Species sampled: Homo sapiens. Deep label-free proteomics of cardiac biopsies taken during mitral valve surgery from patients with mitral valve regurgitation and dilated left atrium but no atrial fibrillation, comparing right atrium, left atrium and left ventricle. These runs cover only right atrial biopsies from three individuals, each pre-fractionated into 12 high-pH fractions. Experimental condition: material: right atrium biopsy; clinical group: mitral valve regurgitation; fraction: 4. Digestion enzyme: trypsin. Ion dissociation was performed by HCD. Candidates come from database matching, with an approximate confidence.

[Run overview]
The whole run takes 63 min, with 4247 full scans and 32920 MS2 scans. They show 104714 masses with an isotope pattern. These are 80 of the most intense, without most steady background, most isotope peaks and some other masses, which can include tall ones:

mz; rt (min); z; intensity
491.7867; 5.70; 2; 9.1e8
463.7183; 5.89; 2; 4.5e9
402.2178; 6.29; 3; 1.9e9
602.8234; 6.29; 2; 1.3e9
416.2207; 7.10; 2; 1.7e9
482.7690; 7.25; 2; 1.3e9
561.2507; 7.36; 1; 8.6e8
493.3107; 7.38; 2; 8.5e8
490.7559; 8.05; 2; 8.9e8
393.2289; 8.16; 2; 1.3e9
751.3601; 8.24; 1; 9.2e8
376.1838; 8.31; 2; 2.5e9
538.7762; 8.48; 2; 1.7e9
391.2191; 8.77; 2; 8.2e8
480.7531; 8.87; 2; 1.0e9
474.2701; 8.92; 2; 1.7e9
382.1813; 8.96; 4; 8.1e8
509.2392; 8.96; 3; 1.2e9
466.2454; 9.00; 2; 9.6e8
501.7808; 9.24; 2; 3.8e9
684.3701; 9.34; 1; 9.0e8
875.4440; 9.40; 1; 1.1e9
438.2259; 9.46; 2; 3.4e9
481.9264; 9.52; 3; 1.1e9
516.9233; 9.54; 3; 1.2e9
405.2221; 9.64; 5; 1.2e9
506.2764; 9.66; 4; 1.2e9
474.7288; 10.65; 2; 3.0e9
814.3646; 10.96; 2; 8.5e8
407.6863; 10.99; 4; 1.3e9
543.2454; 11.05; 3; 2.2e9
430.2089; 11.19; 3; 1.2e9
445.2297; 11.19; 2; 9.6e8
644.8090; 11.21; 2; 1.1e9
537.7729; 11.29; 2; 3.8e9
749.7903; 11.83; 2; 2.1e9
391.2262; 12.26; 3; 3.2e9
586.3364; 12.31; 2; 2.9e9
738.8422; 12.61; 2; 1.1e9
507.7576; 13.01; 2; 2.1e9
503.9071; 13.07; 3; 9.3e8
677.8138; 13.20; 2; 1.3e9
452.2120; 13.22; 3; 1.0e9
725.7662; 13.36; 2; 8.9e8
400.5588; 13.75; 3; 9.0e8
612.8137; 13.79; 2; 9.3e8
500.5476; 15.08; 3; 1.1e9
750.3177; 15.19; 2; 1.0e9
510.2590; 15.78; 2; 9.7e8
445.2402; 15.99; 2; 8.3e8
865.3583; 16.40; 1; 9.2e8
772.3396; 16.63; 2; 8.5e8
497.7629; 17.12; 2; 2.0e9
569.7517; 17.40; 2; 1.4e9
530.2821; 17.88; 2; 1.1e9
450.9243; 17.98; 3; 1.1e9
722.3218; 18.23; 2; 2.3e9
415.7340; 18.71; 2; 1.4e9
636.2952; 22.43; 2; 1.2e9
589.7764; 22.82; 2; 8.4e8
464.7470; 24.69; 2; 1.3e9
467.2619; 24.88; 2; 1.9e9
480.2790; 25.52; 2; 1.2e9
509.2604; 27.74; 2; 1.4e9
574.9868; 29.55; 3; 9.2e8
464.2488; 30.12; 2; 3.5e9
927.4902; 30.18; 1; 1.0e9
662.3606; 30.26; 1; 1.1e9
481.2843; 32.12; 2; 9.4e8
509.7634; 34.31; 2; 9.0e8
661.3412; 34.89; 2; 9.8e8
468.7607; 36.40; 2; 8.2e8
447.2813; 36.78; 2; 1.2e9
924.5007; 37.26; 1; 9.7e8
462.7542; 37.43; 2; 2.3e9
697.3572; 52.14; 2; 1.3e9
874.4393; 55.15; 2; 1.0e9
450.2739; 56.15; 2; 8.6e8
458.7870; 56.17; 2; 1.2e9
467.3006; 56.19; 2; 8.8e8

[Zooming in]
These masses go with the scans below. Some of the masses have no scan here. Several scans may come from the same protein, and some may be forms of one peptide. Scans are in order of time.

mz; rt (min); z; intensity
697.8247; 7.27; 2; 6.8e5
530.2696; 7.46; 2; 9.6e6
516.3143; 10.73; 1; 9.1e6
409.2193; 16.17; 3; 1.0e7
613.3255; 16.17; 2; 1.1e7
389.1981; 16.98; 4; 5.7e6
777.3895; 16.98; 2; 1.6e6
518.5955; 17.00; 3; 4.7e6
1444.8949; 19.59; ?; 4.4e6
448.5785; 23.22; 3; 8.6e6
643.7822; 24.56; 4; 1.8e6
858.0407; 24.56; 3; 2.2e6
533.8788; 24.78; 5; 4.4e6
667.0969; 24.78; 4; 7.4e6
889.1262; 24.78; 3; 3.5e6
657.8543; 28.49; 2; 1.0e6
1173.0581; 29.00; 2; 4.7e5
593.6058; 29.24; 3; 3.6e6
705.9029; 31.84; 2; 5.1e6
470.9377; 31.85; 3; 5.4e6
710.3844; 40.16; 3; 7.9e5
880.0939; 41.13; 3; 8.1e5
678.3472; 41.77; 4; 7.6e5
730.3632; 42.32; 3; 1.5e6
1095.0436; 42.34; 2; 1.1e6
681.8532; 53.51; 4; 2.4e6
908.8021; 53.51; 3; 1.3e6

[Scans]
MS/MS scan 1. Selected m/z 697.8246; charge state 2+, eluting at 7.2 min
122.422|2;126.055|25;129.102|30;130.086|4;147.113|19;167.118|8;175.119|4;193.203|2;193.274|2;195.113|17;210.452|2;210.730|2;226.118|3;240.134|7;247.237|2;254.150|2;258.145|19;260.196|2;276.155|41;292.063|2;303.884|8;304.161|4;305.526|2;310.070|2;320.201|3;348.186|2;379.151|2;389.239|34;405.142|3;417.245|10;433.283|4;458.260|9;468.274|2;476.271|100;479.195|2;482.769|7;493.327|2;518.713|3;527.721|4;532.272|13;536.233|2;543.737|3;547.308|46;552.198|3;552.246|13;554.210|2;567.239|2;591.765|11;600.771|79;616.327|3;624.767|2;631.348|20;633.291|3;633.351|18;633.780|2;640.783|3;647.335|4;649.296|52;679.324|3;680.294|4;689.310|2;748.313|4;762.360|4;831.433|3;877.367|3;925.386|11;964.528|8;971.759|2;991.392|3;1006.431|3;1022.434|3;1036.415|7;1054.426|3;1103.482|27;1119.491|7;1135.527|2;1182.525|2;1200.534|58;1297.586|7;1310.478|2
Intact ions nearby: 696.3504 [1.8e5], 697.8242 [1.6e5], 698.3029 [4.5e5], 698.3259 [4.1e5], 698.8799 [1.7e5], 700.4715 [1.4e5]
Possible peptides:
  PPPPEDDENKEK - 0.99
Source protein: S-phase kinase-associated protein 1 (SKP1, P63208)
Labelled peaks: 600.771: y10++ | 1200.534: y10 | 649.296: y11++ | 276.155: y2 | 129.102: y1-H2O | 1103.482: y9 | 147.113: y1 | 258.145: y2-H2O | 195.113: b2 | 552.246: y9++ | 591.765: y10-H2O++ | 167.118: a2 | 1297.586: y11 | 1119.491: b10 | 748.313: b7 | 130.086: y1-NH3 | 762.360: y6 | 647.335: y5 | 633.291: b6 | 640.783: y11-NH3++ | 543.737: y9-NH3++ | 991.392: b9 | 1006.431: y8 | 536.233: internal PPPED | 554.210: internal PPEDD | 1182.525: y10-H2O | 624.767: b11++ | 689.310: prec-NH3++

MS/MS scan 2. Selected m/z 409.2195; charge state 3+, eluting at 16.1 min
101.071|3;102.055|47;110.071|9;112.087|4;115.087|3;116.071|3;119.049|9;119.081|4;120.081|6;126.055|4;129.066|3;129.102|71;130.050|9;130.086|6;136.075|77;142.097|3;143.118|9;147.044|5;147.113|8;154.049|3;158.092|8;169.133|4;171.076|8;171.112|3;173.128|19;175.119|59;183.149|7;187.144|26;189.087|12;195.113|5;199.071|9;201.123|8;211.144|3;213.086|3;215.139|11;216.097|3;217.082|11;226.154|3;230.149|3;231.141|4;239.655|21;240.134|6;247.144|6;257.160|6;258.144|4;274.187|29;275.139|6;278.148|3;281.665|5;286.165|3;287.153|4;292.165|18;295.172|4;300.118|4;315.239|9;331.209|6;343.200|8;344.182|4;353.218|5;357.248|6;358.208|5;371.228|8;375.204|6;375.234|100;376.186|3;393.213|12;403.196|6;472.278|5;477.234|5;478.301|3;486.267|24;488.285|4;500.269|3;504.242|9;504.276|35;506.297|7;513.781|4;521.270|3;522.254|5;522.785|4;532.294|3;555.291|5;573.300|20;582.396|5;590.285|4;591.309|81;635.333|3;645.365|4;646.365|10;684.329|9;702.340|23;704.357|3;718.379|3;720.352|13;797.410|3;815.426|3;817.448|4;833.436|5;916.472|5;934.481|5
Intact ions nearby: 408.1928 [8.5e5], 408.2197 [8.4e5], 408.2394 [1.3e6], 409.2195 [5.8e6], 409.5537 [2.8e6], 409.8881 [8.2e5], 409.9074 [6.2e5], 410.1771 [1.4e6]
Possible peptides:
  YKTIESETVR - 0.99
Source protein: Mitochondrial import inner membrane translocase subunit TIM44 (TIMM44, O43615)
Labelled peaks: 375.234: y3 | 591.309: y5 | 136.075: imm Y | 175.119: y1 | 102.055: imm E | 504.276: y4 | 274.187: y2 | 187.144: internal TI-CO | 486.267: y4-H2O | 702.340: y6-H2O | 573.300: y5-H2O | 173.128: internal TV-CO | 292.165: b2 | 720.352: y6 | 393.213: b3 | 189.087: internal ES-CO | 215.139: internal TI | 217.082: internal ES | 199.071: internal ES-H2O | 201.123: internal TV | 158.092: y1-NH3 | 506.297: b4 | 375.204: b3-H2O | 257.160: y2-NH3 | 275.139: b2-NH3 | 472.278: internal KTIE | 934.481: y8 | 833.436: y7 | 358.208: y3-NH3 | 916.472: y8-H2O | 344.182: internal TIE | 522.785: y9-H2O++ | 112.087: imm R-NH3 | 287.153: y5-H2O++ | 488.285: b4-H2O | 376.186: b3-NH3 | 478.301: a4 | 704.357: b6-H2O | 230.149: internal KT | 635.333: b5 | 815.426: y7-H2O

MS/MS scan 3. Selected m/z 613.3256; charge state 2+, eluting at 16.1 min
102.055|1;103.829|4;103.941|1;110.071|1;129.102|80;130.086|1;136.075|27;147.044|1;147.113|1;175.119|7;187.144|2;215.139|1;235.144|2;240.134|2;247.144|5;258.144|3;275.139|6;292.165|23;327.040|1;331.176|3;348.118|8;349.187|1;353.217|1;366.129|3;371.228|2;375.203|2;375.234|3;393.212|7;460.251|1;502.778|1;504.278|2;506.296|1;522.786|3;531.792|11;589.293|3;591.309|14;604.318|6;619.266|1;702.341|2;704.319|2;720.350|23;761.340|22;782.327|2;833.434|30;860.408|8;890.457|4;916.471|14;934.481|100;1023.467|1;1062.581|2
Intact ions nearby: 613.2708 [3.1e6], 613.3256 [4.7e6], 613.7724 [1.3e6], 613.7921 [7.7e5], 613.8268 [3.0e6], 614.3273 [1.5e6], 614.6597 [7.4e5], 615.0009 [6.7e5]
The same neutral mass as scan 2, at another charge and at about the same time. Recurring here: that scan's b4, y1, y3, y4, y5, y6, y7 and y8.
Possible peptides:
  YKTIESETVR - 0.99
Source protein: Mitochondrial import inner membrane translocase subunit TIM44 (TIMM44, O43615)
Labelled peaks: 934.481: y8 | 833.434: y7 | 136.075: imm Y | 720.350: y6 | 292.165: b2 | 916.471: y8-H2O | 591.309: y5 | 531.792: y9++ | 393.212: b3 | 175.119: y1 | 604.318: prec-H2O++ | 275.139: b2-NH3 | 375.234: y3 | 522.786: y9-H2O++ | 187.144: internal TI-CO | 375.203: b3-H2O | 702.341: y6-H2O | 1062.581: y9 | 504.278: y4 | 102.055: imm E | 215.139: internal TI | 506.296: b4

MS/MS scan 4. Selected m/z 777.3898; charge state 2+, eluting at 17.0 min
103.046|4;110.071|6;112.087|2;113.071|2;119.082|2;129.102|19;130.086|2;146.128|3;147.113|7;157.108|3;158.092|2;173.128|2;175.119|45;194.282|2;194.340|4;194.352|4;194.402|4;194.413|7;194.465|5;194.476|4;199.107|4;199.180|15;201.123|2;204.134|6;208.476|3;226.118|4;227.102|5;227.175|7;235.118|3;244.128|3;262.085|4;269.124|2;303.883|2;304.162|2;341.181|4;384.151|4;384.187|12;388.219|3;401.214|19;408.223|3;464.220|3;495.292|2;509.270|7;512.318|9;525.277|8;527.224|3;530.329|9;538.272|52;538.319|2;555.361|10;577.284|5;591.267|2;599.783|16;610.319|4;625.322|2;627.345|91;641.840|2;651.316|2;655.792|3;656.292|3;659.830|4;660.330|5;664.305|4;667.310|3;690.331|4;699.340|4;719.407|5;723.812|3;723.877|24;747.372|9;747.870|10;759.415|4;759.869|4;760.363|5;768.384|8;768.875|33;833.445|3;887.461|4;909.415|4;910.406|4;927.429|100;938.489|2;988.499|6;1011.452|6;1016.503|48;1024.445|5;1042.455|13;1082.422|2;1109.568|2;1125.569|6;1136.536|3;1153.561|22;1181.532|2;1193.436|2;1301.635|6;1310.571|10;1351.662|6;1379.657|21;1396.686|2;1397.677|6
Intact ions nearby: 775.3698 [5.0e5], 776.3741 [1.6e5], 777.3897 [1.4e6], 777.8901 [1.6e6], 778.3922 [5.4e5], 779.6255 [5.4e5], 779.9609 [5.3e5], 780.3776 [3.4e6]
Possible peptides:
  LIERDPYEHPER - 0.99
Source protein: Tyrosine-protein phosphatase non-receptor type 23 (PTPN23, Q9H3S7)
Labelled peaks: 927.429: y7 | 627.345: b5 | 538.272: y4 | 1016.503: b8 | 175.119: y1 | 768.875: prec-NH3++ | 1153.561: b9 | 1379.657: b11 | 401.214: y3 | 599.783: y9++ | 199.180: a2 | 1042.455: y8 | 384.187: y3-NH3 | 1310.571: y10-NH3 | 512.318: b4 | 768.384: prec-H2O++ | 227.175: b2 | 110.071: imm H | 1351.662: a11 | 1125.569: a9 | 1024.445: y8-H2O | 227.102: internal PE | 577.284: b9++ | 910.406: y7-NH3 | 199.107: internal PE-CO | 887.461: b7 | 610.319: b5-NH3 | 690.331: b11++ | 664.305: y10++ | 909.415: y7-H2O | 157.108: y1-H2O | 656.292: y10-NH3++ iso1 | 1136.536: b9-NH3 | 464.220: y7++ | 655.792: y10-NH3++ | 527.224: internal PYEH | 235.118: internal HP | 667.310: y5 | 591.267: y9-NH3++ | 1181.532: y9-NH3 | 495.292: b4-NH3 | 304.162: y2 | 112.087: imm R-NH3 | 158.092: y1-NH3

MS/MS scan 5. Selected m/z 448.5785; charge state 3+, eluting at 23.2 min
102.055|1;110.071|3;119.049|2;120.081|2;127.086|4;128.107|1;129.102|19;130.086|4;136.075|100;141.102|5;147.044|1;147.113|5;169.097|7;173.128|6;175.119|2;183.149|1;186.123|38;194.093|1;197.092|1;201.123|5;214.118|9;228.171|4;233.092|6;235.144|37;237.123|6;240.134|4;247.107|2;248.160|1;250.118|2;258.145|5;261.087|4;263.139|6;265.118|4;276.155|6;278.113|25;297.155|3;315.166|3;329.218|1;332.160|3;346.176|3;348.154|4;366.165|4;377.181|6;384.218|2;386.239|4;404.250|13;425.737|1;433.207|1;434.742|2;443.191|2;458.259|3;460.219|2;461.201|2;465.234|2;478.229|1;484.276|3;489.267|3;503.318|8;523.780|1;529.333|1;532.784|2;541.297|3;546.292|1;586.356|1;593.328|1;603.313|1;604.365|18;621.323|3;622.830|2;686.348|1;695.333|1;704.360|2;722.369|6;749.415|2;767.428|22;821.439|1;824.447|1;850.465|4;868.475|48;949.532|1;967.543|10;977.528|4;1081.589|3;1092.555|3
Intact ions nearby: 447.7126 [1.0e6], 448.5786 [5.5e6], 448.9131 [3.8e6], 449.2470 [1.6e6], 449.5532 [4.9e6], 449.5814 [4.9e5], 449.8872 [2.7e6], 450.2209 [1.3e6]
Possible peptides:
  VYNVTYTVKEK - 0.99
Source protein: Filamin-C (FLNC, Q14315)
Labelled peaks: 136.075: imm Y | 868.475: y7 | 186.123: internal NV-CO | 235.144: a2 | 278.113: internal YN | 767.428: y6 | 129.102: y1-H2O | 604.365: y5 | 404.250: y3 | 967.543: y8 | 214.118: internal NV | 503.318: y4 | 173.128: internal VT-CO | 276.155: y2 | 237.123: internal TY-CO | 263.139: b2 | 377.181: b3 | 147.113: y1 | 258.145: y2-H2O | 201.123: internal VT | 265.118: internal TY | 228.171: internal VK | 130.086: y1-NH3 | 850.465: y7-H2O | 348.154: internal TYT-H2O | 366.165: internal TYT | 386.239: y3-H2O | 297.155: internal NVT-H2O | 458.259: internal TVKE | 484.276: y8++ | 541.297: y9++ | 1081.589: y9 | 315.166: internal NVT | 465.234: internal VTYT | 250.118: internal YN-CO | 434.742: y7++ | 749.415: y6-H2O | 384.218: y6++ | 247.107: internal TY-H2O | 532.784: y9-NH3++ | 622.830: y10++ | 478.229: internal YNVT | 586.356: y5-H2O | 949.532: y8-H2O | 329.218: internal TVK | 102.055: imm E | 425.737: y7-H2O++

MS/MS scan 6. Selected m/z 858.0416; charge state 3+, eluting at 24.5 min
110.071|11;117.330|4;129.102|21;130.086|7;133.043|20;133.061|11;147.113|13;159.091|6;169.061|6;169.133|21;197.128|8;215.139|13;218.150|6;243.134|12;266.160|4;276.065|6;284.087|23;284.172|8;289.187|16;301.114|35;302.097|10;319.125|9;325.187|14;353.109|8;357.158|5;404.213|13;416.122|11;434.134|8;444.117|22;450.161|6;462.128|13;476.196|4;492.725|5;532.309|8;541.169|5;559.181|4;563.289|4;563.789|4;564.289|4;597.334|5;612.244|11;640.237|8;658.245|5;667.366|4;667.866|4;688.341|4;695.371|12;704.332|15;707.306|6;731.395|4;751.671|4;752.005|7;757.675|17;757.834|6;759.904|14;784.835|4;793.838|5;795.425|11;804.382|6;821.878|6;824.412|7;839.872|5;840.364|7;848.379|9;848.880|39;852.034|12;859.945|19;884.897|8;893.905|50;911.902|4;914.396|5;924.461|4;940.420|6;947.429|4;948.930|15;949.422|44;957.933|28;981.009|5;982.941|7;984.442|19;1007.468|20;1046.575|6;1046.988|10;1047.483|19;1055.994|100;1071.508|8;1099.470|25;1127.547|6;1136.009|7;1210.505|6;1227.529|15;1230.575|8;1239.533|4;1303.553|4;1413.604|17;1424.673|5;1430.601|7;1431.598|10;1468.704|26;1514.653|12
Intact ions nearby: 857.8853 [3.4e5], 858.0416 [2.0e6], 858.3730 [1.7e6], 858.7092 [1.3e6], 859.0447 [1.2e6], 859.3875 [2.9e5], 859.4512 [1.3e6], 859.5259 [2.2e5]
Possible peptides:
  EGDC[Carbamidomethyl]PVQSGKTWQDC[Carbamidomethyl]EYKDAAK - 0.99
Source protein: Kininogen-1 (KNG1, P01042)
Labelled peaks: 1055.994: y18++ | 893.905: y15++ | 949.422: y16-NH3++ | 957.933: y16++ | 1099.470: y9 | 284.087: b3-H2O | 444.117: b4-H2O | 129.102: y1-H2O | 169.133: internal PV-CO | 133.043: imm C(cam) | 1007.468: y17++ | 984.442: y8 | 1047.483: y18-NH3++ | 1413.604: y11 | 757.675: y19+++ | 289.187: y3 | 948.930: y16-H2O++ | 1227.529: y10 | 325.187: internal PVQ | 404.213: y4 | 147.113: y1 | 462.128: b4 | 1514.653: y12 | 695.371: y6 | 852.034: prec-H2O+++ | 302.097: b3 | 1046.988: y18-H2O++ | 434.134: a4 | 532.309: y5 | 884.897: y15-H2O++ | 640.237: b6-H2O | 197.128: internal PV | 130.086: y1-NH3 | 1136.009: y19++ | 824.412: y7 | 159.091: imm W | 1210.505: y10-NH3 | 757.834: y12++ | 218.150: y2 | 276.065: internal DC[Carbamidomethyl] | 707.306: y11++ | 169.061: b2-H2O | 821.878: y13++ | 597.334: internal PVQSGK | 492.725: y8++ | 357.158: internal C[Carbamidomethyl]PV | 541.169: b5-H2O | 658.245: b6 | 559.181: b5

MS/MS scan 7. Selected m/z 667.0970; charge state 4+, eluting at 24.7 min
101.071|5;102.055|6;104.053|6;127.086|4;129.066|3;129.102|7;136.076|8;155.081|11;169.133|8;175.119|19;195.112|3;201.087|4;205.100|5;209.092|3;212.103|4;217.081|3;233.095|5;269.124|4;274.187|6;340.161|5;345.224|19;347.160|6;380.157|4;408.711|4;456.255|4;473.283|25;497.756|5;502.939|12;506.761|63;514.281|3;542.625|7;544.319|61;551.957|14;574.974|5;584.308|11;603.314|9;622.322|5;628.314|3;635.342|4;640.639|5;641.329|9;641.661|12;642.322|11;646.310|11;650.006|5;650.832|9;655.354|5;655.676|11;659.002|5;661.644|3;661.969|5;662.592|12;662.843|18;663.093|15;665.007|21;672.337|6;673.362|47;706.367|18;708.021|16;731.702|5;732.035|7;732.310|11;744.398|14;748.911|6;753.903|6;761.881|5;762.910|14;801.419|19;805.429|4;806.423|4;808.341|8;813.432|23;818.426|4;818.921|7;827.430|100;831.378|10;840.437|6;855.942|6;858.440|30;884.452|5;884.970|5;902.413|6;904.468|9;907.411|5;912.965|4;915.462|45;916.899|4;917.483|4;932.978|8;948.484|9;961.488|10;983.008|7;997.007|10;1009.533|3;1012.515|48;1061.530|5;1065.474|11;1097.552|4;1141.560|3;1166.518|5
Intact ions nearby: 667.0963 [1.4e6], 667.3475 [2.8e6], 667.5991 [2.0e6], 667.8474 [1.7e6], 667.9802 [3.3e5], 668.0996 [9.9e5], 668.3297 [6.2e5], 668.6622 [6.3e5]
Possible peptides:
  MTSPSRRPIPC[Carbamidomethyl]KLEPGGGAEAQAVR - 0.99
Source protein: Filamin-C (FLNC, Q14315)
Labelled peaks: 827.430: b14++ | 506.761: y11++ | 544.319: y5 | 1012.515: y11 | 673.362: y6 | 915.462: y10 | 858.440: y9 | 473.283: y4 | 665.007: b19+++ | 345.224: y3 | 175.119: y1 | 801.419: y8 | 706.367: b12++ | 662.843: prec-NH3++++ | 708.021: b20+++ | 663.093: prec-NH3++++ iso1 | 762.910: b13++ | 551.957: b14+++ | 744.398: y7 | 641.661: b18+++ iso1 | 662.592: prec-H2O++++ | 584.308: b15+++ | 642.322: b11++ | 155.081: internal PG | 997.007: b19++ | 961.488: b18++ | 603.314: b16+++ | 641.329: b18+++ | 904.468: b16++ | 932.978: b17++ | 732.035: b21+++ iso1 | 818.921: b14-NH3++ | 274.187: y2 | 102.055: imm E | 753.903: b13-H2O++ | 840.437: y9-H2O | 104.053: imm M | 340.161: internal PGGGA | 622.322: b17+++ | 497.756: y11-H2O++ | 205.100: a2 | 101.071: imm Q | 233.095: b2 | 655.354: y6-H2O | 1061.530: b20++ | 731.702: b21+++ | 818.426: b14-H2O++ | 201.087: internal AE | 127.086: internal PG-CO | 269.124: internal PGGG | 456.255: y4-NH3 | 408.711: b7++ | 212.103: internal PGG | 129.066: internal GA | 1141.560: y12 | 628.314: internal PC[Carbamidomethyl]KLE

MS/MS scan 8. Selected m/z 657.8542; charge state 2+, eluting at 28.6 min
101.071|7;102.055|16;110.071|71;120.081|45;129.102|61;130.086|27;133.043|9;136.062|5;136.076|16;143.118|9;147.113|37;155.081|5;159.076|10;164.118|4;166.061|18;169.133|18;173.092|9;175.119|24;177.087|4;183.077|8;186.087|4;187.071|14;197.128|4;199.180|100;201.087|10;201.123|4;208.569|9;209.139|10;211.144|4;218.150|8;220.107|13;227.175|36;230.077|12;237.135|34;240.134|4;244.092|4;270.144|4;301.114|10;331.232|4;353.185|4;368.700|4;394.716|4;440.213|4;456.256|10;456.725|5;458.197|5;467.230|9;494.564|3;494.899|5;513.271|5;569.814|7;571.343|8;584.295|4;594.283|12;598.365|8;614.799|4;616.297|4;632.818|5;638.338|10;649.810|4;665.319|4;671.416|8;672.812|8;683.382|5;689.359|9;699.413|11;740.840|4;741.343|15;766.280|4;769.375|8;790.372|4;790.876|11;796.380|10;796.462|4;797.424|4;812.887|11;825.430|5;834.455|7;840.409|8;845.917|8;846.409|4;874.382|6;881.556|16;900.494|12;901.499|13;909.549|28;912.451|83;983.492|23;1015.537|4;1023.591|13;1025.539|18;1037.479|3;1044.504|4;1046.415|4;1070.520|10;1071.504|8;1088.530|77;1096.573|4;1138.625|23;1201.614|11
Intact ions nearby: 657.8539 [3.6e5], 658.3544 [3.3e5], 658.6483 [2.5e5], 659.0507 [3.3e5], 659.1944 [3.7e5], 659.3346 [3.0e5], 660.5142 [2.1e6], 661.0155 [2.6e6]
Possible peptides:
  LLGGTRTPINDAS - 0.99
Source protein: Solute carrier family 35 member F6 (SLC35F6, Q8N357)
Labelled peaks: 199.180: a2 | 1088.530: y11 | 227.175: b2 | 909.549: b9 | 1138.625: b11 | 881.556: a9 | 1023.591: b10 | 699.413: b7 | 1201.614: y12 | 301.114: internal NDA | 456.256: internal TRTP | 159.076: y2-H2O | 1070.520: y11-H2O | 598.365: b6 | 1071.504: y11-NH3 | 671.416: a7 | 569.814: b11++ | 440.213: internal PIND | 177.087: y2 | 796.462: b8 | 616.297: y6

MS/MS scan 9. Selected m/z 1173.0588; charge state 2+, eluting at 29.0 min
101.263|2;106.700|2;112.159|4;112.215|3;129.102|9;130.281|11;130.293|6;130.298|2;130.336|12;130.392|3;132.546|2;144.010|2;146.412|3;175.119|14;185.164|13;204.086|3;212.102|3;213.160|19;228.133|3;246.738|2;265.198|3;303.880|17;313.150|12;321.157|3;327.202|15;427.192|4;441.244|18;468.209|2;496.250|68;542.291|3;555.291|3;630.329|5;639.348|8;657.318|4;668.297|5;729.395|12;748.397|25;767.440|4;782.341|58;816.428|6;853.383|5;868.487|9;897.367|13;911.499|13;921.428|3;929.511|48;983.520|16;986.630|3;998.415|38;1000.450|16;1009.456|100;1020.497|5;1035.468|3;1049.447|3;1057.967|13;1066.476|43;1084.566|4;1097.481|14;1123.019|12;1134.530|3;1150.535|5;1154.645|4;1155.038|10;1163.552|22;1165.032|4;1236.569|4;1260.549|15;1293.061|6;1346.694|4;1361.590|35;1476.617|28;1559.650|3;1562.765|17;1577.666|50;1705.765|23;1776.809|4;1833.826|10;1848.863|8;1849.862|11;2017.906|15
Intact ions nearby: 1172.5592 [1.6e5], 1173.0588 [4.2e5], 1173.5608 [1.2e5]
Possible peptides:
  VLNPSGAKTDTYVTDNGDGTYR at M+1 - 0.99
Source protein: Filamin-C (FLNC, Q14315)
Labelled peaks: 1009.456: y19++ | 496.250: y4 | 782.341: y7 | 1577.666: y14 | 1066.476: y20++ | 998.415: y9 | 1361.590: y12 | 1476.617: y13 | 1705.765: y15 | 1163.552: prec-H2O++ | 213.160: b2 | 441.244: internal PSGAK | 1562.765: b15 | 1000.450: y19-H2O++ | 983.520: b10 | 2017.906: y19 | 327.202: b3 | 1260.549: y11 | 175.119: y1 | 1097.481: y10 | 897.367: y8 | 185.164: a2 | 1057.967: y20-NH3++ | 1123.019: y21++ | 313.150: internal PSGA | 1849.862: b18 iso1 | 1833.826: y17 | 868.487: b9 | 1848.863: b18 | 639.348: b7 | 668.297: y6 | 853.383: y15++ | 1084.566: b11 | 767.440: b8 | 1776.809: y16 | 1346.694: b13 | 1559.650: y14-H2O | 212.102: internal NP | 542.291: internal PSGAKT | 228.133: internal LN | 321.157: y2-NH3

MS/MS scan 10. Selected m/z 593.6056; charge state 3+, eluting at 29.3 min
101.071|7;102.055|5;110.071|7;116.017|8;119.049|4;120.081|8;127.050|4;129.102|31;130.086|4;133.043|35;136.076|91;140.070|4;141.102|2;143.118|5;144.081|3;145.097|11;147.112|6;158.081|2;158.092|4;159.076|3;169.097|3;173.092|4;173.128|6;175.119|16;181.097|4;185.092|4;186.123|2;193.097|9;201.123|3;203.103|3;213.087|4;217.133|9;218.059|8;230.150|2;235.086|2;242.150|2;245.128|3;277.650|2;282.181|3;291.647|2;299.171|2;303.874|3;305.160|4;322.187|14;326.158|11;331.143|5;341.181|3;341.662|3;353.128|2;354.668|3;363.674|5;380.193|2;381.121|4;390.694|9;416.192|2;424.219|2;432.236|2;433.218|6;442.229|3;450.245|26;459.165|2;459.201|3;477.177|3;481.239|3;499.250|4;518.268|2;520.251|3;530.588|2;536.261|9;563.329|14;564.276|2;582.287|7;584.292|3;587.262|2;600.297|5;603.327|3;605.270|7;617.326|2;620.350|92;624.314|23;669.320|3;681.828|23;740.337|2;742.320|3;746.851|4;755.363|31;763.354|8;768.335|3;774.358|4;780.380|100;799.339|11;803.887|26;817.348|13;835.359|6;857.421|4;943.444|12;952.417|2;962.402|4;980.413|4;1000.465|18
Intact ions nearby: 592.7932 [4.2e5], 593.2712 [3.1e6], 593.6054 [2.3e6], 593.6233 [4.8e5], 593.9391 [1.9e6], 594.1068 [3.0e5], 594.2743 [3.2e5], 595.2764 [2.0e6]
Possible peptides:
  ETKTGTC[Carbamidomethyl]GYC[Carbamidomethyl]GLQFR at M+1 - 0.99
Source protein: NADH dehydrogenase [ubiquinone] iron-sulfur protein 6, mitochondrial (NDUFS6, O75380)
Labelled peaks: 780.380: y6 | 620.350: y5 | 136.076: imm Y | 133.043: imm C(cam) | 450.245: y3 | 1000.465: y8 | 175.119: y1 | 563.329: y4 | 322.187: y2 | 817.348: b8-H2O | 943.444: y7 | 390.694: y6++ | 120.081: imm F | 218.059: internal C[Carbamidomethyl]G | 763.354: y6-NH3 | 101.071: imm Q | 835.359: b8 | 433.218: y3-NH3 | 102.055: a1 | 331.143: internal C[Carbamidomethyl]GL | 600.297: b6-H2O | 305.160: y2-NH3 | 381.121: internal C[Carbamidomethyl]GY | 499.250: b5-H2O | 213.087: b2-H2O | 158.092: y1-NH3 | 774.358: y13++ | 980.413: b9-H2O | 442.229: b4-H2O | 459.201: internal C[Carbamidomethyl]GLQ | 603.327: y5-NH3 | 159.076: internal TG | 341.181: b3-H2O | 203.103: a2 | 587.262: prec-H2O+++ | 299.171: internal GLQ | 432.236: y3-H2O | 242.150: internal LQ | 230.150: internal TK

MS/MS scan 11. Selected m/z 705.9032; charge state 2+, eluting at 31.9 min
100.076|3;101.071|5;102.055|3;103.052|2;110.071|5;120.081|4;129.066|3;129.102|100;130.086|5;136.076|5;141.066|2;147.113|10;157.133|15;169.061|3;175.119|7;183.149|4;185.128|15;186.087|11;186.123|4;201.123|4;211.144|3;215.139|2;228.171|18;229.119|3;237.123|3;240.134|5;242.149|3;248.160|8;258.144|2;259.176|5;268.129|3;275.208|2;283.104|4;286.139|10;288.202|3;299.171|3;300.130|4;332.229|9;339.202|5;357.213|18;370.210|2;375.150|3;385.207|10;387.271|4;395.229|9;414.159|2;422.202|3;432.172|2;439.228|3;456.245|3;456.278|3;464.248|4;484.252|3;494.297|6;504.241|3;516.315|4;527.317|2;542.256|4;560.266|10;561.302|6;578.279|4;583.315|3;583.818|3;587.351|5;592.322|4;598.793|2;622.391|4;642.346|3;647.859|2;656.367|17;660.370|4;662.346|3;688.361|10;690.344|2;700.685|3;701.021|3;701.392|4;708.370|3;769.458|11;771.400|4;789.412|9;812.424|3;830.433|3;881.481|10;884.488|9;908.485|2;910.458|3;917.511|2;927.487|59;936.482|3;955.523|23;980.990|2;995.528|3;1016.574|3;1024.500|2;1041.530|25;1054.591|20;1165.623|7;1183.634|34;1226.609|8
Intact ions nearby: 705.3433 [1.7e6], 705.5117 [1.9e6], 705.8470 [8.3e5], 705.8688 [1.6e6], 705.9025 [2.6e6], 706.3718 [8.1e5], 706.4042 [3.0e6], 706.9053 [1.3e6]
Possible peptides:
  VKEVADFKVFTK - 0.99
Source protein: Filamin-C (FLNC, Q14315)
Labelled peaks: 129.102: y1-H2O | 1183.634: y10 | 955.523: y8 | 1054.591: y9 | 357.213: b3 | 228.171: b2 | 656.367: y11++ | 769.458: y6 | 286.139: internal VAD | 147.113: y1 | 789.412: b7 | 884.488: y7 | 395.229: y3 | 248.160: y2 | 1165.623: y10-H2O | 494.297: y4 | 339.202: b3-H2O | 130.086: y1-NH3 | 771.400: b7-H2O | 120.081: imm F | 592.322: y10++ | 622.391: y5 | 583.818: y10-H2O++ iso1 | 642.346: b6 | 583.315: y10-H2O++ | 102.055: imm E | 1016.574: b9 | 456.278: b4 | 211.144: b2-NH3 | 917.511: b8 | 527.317: b5 | 647.859: y11-NH3++

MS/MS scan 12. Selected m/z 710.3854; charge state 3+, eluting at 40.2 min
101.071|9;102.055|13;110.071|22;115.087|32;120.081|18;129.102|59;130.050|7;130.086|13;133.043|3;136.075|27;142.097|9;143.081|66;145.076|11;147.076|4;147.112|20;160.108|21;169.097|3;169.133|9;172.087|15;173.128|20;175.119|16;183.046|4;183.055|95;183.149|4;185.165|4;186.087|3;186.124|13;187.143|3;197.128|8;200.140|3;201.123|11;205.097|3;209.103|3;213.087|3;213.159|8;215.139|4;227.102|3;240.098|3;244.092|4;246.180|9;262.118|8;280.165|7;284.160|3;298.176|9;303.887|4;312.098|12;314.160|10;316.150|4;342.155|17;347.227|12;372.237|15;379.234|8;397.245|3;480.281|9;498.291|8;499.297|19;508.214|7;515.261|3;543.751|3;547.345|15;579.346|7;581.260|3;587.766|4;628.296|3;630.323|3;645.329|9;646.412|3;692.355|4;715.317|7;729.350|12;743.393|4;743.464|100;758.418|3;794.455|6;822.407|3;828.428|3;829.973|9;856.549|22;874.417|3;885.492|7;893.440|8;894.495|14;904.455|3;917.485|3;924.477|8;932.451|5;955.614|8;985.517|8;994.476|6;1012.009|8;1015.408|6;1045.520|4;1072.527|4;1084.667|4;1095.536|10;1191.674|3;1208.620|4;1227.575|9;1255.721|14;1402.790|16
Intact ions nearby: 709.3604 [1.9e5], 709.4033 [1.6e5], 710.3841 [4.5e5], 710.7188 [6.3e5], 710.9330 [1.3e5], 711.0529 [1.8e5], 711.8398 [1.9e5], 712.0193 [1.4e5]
Possible peptides: no reliable match

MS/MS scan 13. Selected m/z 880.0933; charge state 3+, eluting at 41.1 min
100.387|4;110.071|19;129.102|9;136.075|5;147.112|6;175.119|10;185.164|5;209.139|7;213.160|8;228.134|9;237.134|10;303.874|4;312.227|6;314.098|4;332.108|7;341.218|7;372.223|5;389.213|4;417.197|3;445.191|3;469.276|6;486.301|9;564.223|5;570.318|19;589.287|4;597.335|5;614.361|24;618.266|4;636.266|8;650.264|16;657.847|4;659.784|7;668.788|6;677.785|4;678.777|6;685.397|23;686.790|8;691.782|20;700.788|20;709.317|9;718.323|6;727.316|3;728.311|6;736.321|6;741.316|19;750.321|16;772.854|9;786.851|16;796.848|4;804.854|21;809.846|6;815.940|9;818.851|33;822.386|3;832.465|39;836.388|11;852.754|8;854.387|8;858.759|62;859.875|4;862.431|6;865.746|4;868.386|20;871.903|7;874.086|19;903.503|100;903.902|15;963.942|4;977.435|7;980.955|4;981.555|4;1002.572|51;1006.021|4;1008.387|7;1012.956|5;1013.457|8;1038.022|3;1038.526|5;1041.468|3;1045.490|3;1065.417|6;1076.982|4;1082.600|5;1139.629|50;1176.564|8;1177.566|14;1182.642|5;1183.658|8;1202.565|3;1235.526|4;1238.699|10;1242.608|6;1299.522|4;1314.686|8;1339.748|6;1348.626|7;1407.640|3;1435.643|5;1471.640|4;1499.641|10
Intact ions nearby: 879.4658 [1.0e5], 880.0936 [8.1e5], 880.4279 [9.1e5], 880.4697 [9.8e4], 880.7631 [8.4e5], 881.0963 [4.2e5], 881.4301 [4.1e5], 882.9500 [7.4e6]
Possible peptides:
  C[Pyro-carbamidomethyl]TYRPAM[Oxidation]EGPHTVHVAFAGAPITR - 0.70
Source protein: Filamin-C (FLNC, Q14315), if the peptide is right
Labelled peaks: 903.503: y9 | 858.759: prec-CH4SO+++ | 1002.572: y10 | 1139.629: y11 | 832.465: y8 | 818.851: b14++ | 614.361: y6 | 685.397: y7 | 700.788: b12++ | 868.386: b15++ | 691.782: b12-H2O++ | 741.316: b13-H2O++ | 110.071: imm H | 570.318: y11++ | 874.086: prec-H2O+++ | 750.321: b13++ | 650.264: b11++ | 903.902: b16++ | 237.134: internal VH | 1238.699: y12 | 1499.641: b13 | 175.119: y1 | 486.301: y4 | 815.940: y16++ | 1013.457: b18++ iso1 | 977.435: b17++ | 1008.387: b8 | 209.139: internal VH-CO | 809.846: b14-H2O++ | 1065.417: b9 | 1339.748: y13 | 469.276: y4-NH3 | 372.223: y3-NH3 | 1012.956: b18++ | 136.075: imm Y | 564.223: b4 | 1038.526: y20++ iso1 | 1435.643: b13-CH4SO | 597.335: y6-NH3 | 1076.982: b20++ | 1006.021: y20-CH4SO++ | 1299.522: b11 | 859.875: b15-NH3++ | 1235.526: b11-CH4SO | 1471.640: a13 | 1038.022: y20++ | 1041.468: b19++

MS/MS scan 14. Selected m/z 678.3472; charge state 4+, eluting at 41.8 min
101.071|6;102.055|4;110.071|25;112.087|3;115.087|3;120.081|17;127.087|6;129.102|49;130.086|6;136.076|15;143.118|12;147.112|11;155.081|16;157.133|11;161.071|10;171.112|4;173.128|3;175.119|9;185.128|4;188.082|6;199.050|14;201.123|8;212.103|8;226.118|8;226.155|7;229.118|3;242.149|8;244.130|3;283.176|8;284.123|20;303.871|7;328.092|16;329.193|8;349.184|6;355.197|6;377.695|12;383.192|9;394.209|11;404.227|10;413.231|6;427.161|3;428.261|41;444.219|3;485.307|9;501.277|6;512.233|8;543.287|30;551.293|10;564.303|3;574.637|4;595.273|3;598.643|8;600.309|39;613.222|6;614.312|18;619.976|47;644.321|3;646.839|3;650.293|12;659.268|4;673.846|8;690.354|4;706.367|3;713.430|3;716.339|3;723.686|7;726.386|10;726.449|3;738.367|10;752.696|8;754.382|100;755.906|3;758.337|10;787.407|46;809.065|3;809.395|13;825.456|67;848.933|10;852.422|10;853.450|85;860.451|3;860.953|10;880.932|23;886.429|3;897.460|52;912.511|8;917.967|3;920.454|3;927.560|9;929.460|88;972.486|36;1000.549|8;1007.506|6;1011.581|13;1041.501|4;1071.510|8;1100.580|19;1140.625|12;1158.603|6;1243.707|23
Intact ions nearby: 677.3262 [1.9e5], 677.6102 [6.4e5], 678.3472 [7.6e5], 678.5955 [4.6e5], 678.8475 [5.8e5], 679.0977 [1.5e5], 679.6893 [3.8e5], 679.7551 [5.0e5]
Possible peptides:
  RTEGVGPGVPGEVEM[Oxidation]VKGQPFDVGPR - 0.99
Source protein: Mitogen-activated protein kinase 3 (MAPK3, P27361)
Labelled peaks: 754.382: b8 | 929.460: y17++ | 853.450: b9 | 825.456: a9 | 897.460: y8-H2O | 619.976: y17+++ | 787.407: y7 | 428.261: y4 | 600.309: b6 | 972.486: y9 | 543.287: b5 | 880.932: y16++ | 284.123: internal PGE | 1100.580: y10 | 120.081: imm F | 155.081: internal GP | 377.695: b8++ | 394.209: y7++ | 738.367: y13++ | 848.933: y16-CH4SO++ | 852.422: y15++ | 726.386: a8 | 175.119: y1 | 383.192: internal VPGE | 512.233: internal PGEVE | 201.123: internal EV-CO | 226.118: internal QP | 329.193: y3 | 212.103: internal GPG | 673.846: y12++ | 1007.506: y19++ | 127.087: internal GP-CO | 349.184: b7++ | 101.071: imm Q | 659.268: internal PGEVEM[Oxidation] | 690.354: y6 | 102.055: imm E | 112.087: imm R-NH3 | 920.454: y17-H2O++ | 229.118: internal EV | 444.219: b4 | 706.367: y13-CH4SO++

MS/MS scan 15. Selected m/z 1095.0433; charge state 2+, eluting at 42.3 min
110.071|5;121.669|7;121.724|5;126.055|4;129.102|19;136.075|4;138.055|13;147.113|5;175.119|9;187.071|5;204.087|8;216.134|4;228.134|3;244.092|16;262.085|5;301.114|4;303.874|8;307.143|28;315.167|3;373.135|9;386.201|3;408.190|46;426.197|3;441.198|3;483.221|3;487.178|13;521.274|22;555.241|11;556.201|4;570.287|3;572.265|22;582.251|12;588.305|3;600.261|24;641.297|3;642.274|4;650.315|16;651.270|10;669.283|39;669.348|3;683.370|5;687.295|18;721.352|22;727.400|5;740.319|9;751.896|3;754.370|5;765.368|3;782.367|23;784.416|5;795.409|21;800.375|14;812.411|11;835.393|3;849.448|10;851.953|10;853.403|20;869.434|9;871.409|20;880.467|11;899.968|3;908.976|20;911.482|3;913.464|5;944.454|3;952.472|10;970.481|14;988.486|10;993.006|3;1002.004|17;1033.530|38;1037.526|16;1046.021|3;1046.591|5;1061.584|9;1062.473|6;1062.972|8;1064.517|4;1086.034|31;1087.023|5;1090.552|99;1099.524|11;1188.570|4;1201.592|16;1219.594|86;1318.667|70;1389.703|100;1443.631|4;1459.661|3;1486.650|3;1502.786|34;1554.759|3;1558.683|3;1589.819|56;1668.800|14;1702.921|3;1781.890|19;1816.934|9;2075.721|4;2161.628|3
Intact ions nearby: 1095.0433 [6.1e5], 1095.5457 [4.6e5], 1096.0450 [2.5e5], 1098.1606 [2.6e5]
Possible peptides:
  DAGEGGLSLAVEGPSKAEITC[Carbamidomethyl]K - 0.99
Source protein: Filamin-C (FLNC, Q14315)
Labelled peaks: 1389.703: y13 | 1090.552: y10 | 1219.594: y11 | 1318.667: y12 | 1589.819: y15 | 408.190: y3 | 669.283: b8-H2O | 1033.530: y9 | 1502.786: y14 | 1086.034: prec-H2O++ | 307.143: y2 | 600.261: b7 | 782.367: b9-H2O | 721.352: y6 | 572.265: a7 | 521.274: y4 | 795.409: y15++ | 853.403: b10-H2O | 908.976: y18++ | 871.409: b10 | 1781.890: b19 | 129.102: y1-H2O | 687.295: b8 | 1002.004: y20++ | 244.092: b3 | 1037.526: y21++ | 1201.592: y11-H2O | 650.315: y5 | 1668.800: b18 | 970.481: b11 | 800.375: b9 | 487.178: b6 | 582.251: b7-H2O | 880.467: y17++ | 1099.524: b12 | 851.953: y16++ | 952.472: b11-H2O | 849.448: y7 | 373.135: b4 | 1816.934: y18 | 187.071: b2 | 262.085: internal TC[Carbamidomethyl] | 147.113: y1 | 301.114: internal GEGG | 216.134: internal SK | 993.006: y20-H2O++ | 751.896: y14++ | 315.167: internal GGLS | 899.968: y18-H2O++ | 228.134: internal GGL

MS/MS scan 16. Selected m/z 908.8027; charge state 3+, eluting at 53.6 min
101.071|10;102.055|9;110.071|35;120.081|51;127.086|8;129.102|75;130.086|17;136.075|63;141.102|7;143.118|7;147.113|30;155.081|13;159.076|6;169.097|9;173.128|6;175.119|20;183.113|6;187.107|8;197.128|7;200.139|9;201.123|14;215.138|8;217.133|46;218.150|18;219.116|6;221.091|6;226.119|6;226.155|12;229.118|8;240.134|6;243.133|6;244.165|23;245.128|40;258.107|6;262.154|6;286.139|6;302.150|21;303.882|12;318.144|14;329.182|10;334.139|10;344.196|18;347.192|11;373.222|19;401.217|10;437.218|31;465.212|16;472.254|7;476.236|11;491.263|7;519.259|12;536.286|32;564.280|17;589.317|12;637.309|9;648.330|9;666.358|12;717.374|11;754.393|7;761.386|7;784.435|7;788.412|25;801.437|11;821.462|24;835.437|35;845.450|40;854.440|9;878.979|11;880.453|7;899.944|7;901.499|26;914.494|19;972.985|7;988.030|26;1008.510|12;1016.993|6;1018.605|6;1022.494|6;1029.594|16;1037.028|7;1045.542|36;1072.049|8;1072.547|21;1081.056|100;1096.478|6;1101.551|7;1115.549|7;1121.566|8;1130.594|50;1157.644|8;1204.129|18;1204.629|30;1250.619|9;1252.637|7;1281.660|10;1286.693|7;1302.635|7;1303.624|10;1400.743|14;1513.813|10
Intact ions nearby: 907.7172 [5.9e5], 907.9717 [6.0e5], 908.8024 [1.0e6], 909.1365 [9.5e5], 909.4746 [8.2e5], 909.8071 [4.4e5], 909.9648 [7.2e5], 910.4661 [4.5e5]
Possible peptides:
  YGPFVADFADKLNEQKLAQLEEAK - 0.99
Source protein: ATP synthase peripheral stalk subunit b, mitochondrial (ATP5PB, P24539)
Labelled peaks: 1081.056: y19++ | 129.102: y1-H2O | 136.075: imm Y | 120.081: imm F | 1130.594: y20++ | 217.133: internal PF-CO | 245.128: internal PF | 1045.542: y18++ | 835.437: y22+++ | 536.286: a5 | 437.218: a4 | 1204.629: y21++ iso1 | 147.113: y1 | 988.030: y17++ | 901.499: y8 | 788.412: y7 | 821.462: y14++ | 302.150: internal GPF | 1072.547: y19-NH3++ | 914.494: y16++ | 218.150: y2 | 1204.129: y21++ | 344.196: internal PFV | 564.280: b5 | 130.086: y1-NH3 | 465.212: b4 | 1029.594: y9 | 318.144: b3 | 1400.743: y12 | 201.123: y2-NH3 | 155.081: internal GP | 589.317: y5 | 476.236: y4 | 878.979: y15++ | 717.374: y6 | 347.192: y3 | 1513.813: y13 | 329.182: y3-H2O | 101.071: imm Q | 401.217: internal GPFV | 334.139: internal ADF | 200.139: y2-H2O | 854.440: y23+++ | 102.055: imm E | 1157.644: y10 | 215.138: internal LE-CO | 127.086: internal GP-CO | 1072.049: y19-H2O++ | 1286.693: y11 | 1037.028: y18-NH3++ | 258.107: internal EQ | 286.139: internal VAD | 243.133: internal LE | 221.091: b2

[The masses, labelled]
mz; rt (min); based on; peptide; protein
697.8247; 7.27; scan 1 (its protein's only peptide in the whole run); PPPPEDDENKEK; SKP1 (rests on one peptide)
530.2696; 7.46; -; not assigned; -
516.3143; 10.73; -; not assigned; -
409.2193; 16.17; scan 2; YKTIESETVR; TIMM44
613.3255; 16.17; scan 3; YKTIESETVR; TIMM44
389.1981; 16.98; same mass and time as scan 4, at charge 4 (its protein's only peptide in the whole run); LIERDPYEHPER; PTPN23 (rests on one peptide)
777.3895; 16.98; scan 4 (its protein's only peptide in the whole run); LIERDPYEHPER; PTPN23 (rests on one peptide)
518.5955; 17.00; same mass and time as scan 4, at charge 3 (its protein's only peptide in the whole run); LIERDPYEHPER; PTPN23 (rests on one peptide)
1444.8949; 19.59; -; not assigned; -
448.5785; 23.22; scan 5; VYNVTYTVKEK; FLNC
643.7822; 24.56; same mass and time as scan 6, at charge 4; EGDC[Carbamidomethyl]PVQSGKTWQDC[Carbamidomethyl]EYKDAAK; KNG1
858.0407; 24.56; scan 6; EGDC[Carbamidomethyl]PVQSGKTWQDC[Carbamidomethyl]EYKDAAK; KNG1
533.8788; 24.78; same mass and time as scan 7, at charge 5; MTSPSRRPIPC[Carbamidomethyl]KLEPGGGAEAQAVR; FLNC
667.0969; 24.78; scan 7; MTSPSRRPIPC[Carbamidomethyl]KLEPGGGAEAQAVR; FLNC
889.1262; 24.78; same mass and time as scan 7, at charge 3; MTSPSRRPIPC[Carbamidomethyl]KLEPGGGAEAQAVR; FLNC
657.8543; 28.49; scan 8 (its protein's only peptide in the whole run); LLGGTRTPINDAS; SLC35F6 (rests on one peptide)
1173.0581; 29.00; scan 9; VLNPSGAKTDTYVTDNGDGTYR at M+1; FLNC
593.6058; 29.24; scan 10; ETKTGTC[Carbamidomethyl]GYC[Carbamidomethyl]GLQFR at M+1; NDUFS6
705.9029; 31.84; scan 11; VKEVADFKVFTK; FLNC
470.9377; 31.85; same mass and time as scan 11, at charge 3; VKEVADFKVFTK; FLNC
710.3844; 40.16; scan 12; not assigned; -
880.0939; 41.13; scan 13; C[Pyro-carbamidomethyl]TYRPAM[Oxidation]EGPHTVHVAFAGAPITR (uncertain); FLNC, if the peptide is right
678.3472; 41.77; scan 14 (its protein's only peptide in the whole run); RTEGVGPGVPGEVEM[Oxidation]VKGQPFDVGPR; MAPK3 (rests on one peptide)
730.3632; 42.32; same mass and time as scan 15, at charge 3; DAGEGGLSLAVEGPSKAEITC[Carbamidomethyl]K; FLNC
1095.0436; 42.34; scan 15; DAGEGGLSLAVEGPSKAEITC[Carbamidomethyl]K; FLNC
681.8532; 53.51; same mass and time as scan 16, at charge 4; YGPFVADFADKLNEQKLAQLEEAK; ATP5PB
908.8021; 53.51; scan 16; YGPFVADFADKLNEQKLAQLEEAK; ATP5PB

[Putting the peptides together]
- Scans 5, 7, 9, 11 and 15: 5 peptides of Filamin-C (FLNC, Q14315). These scans cover residues 491-502, 1003-1027, 1292-1313, 1886-1907 and 2691-2701 of its 2725 residues. Scan 13 may belong here too.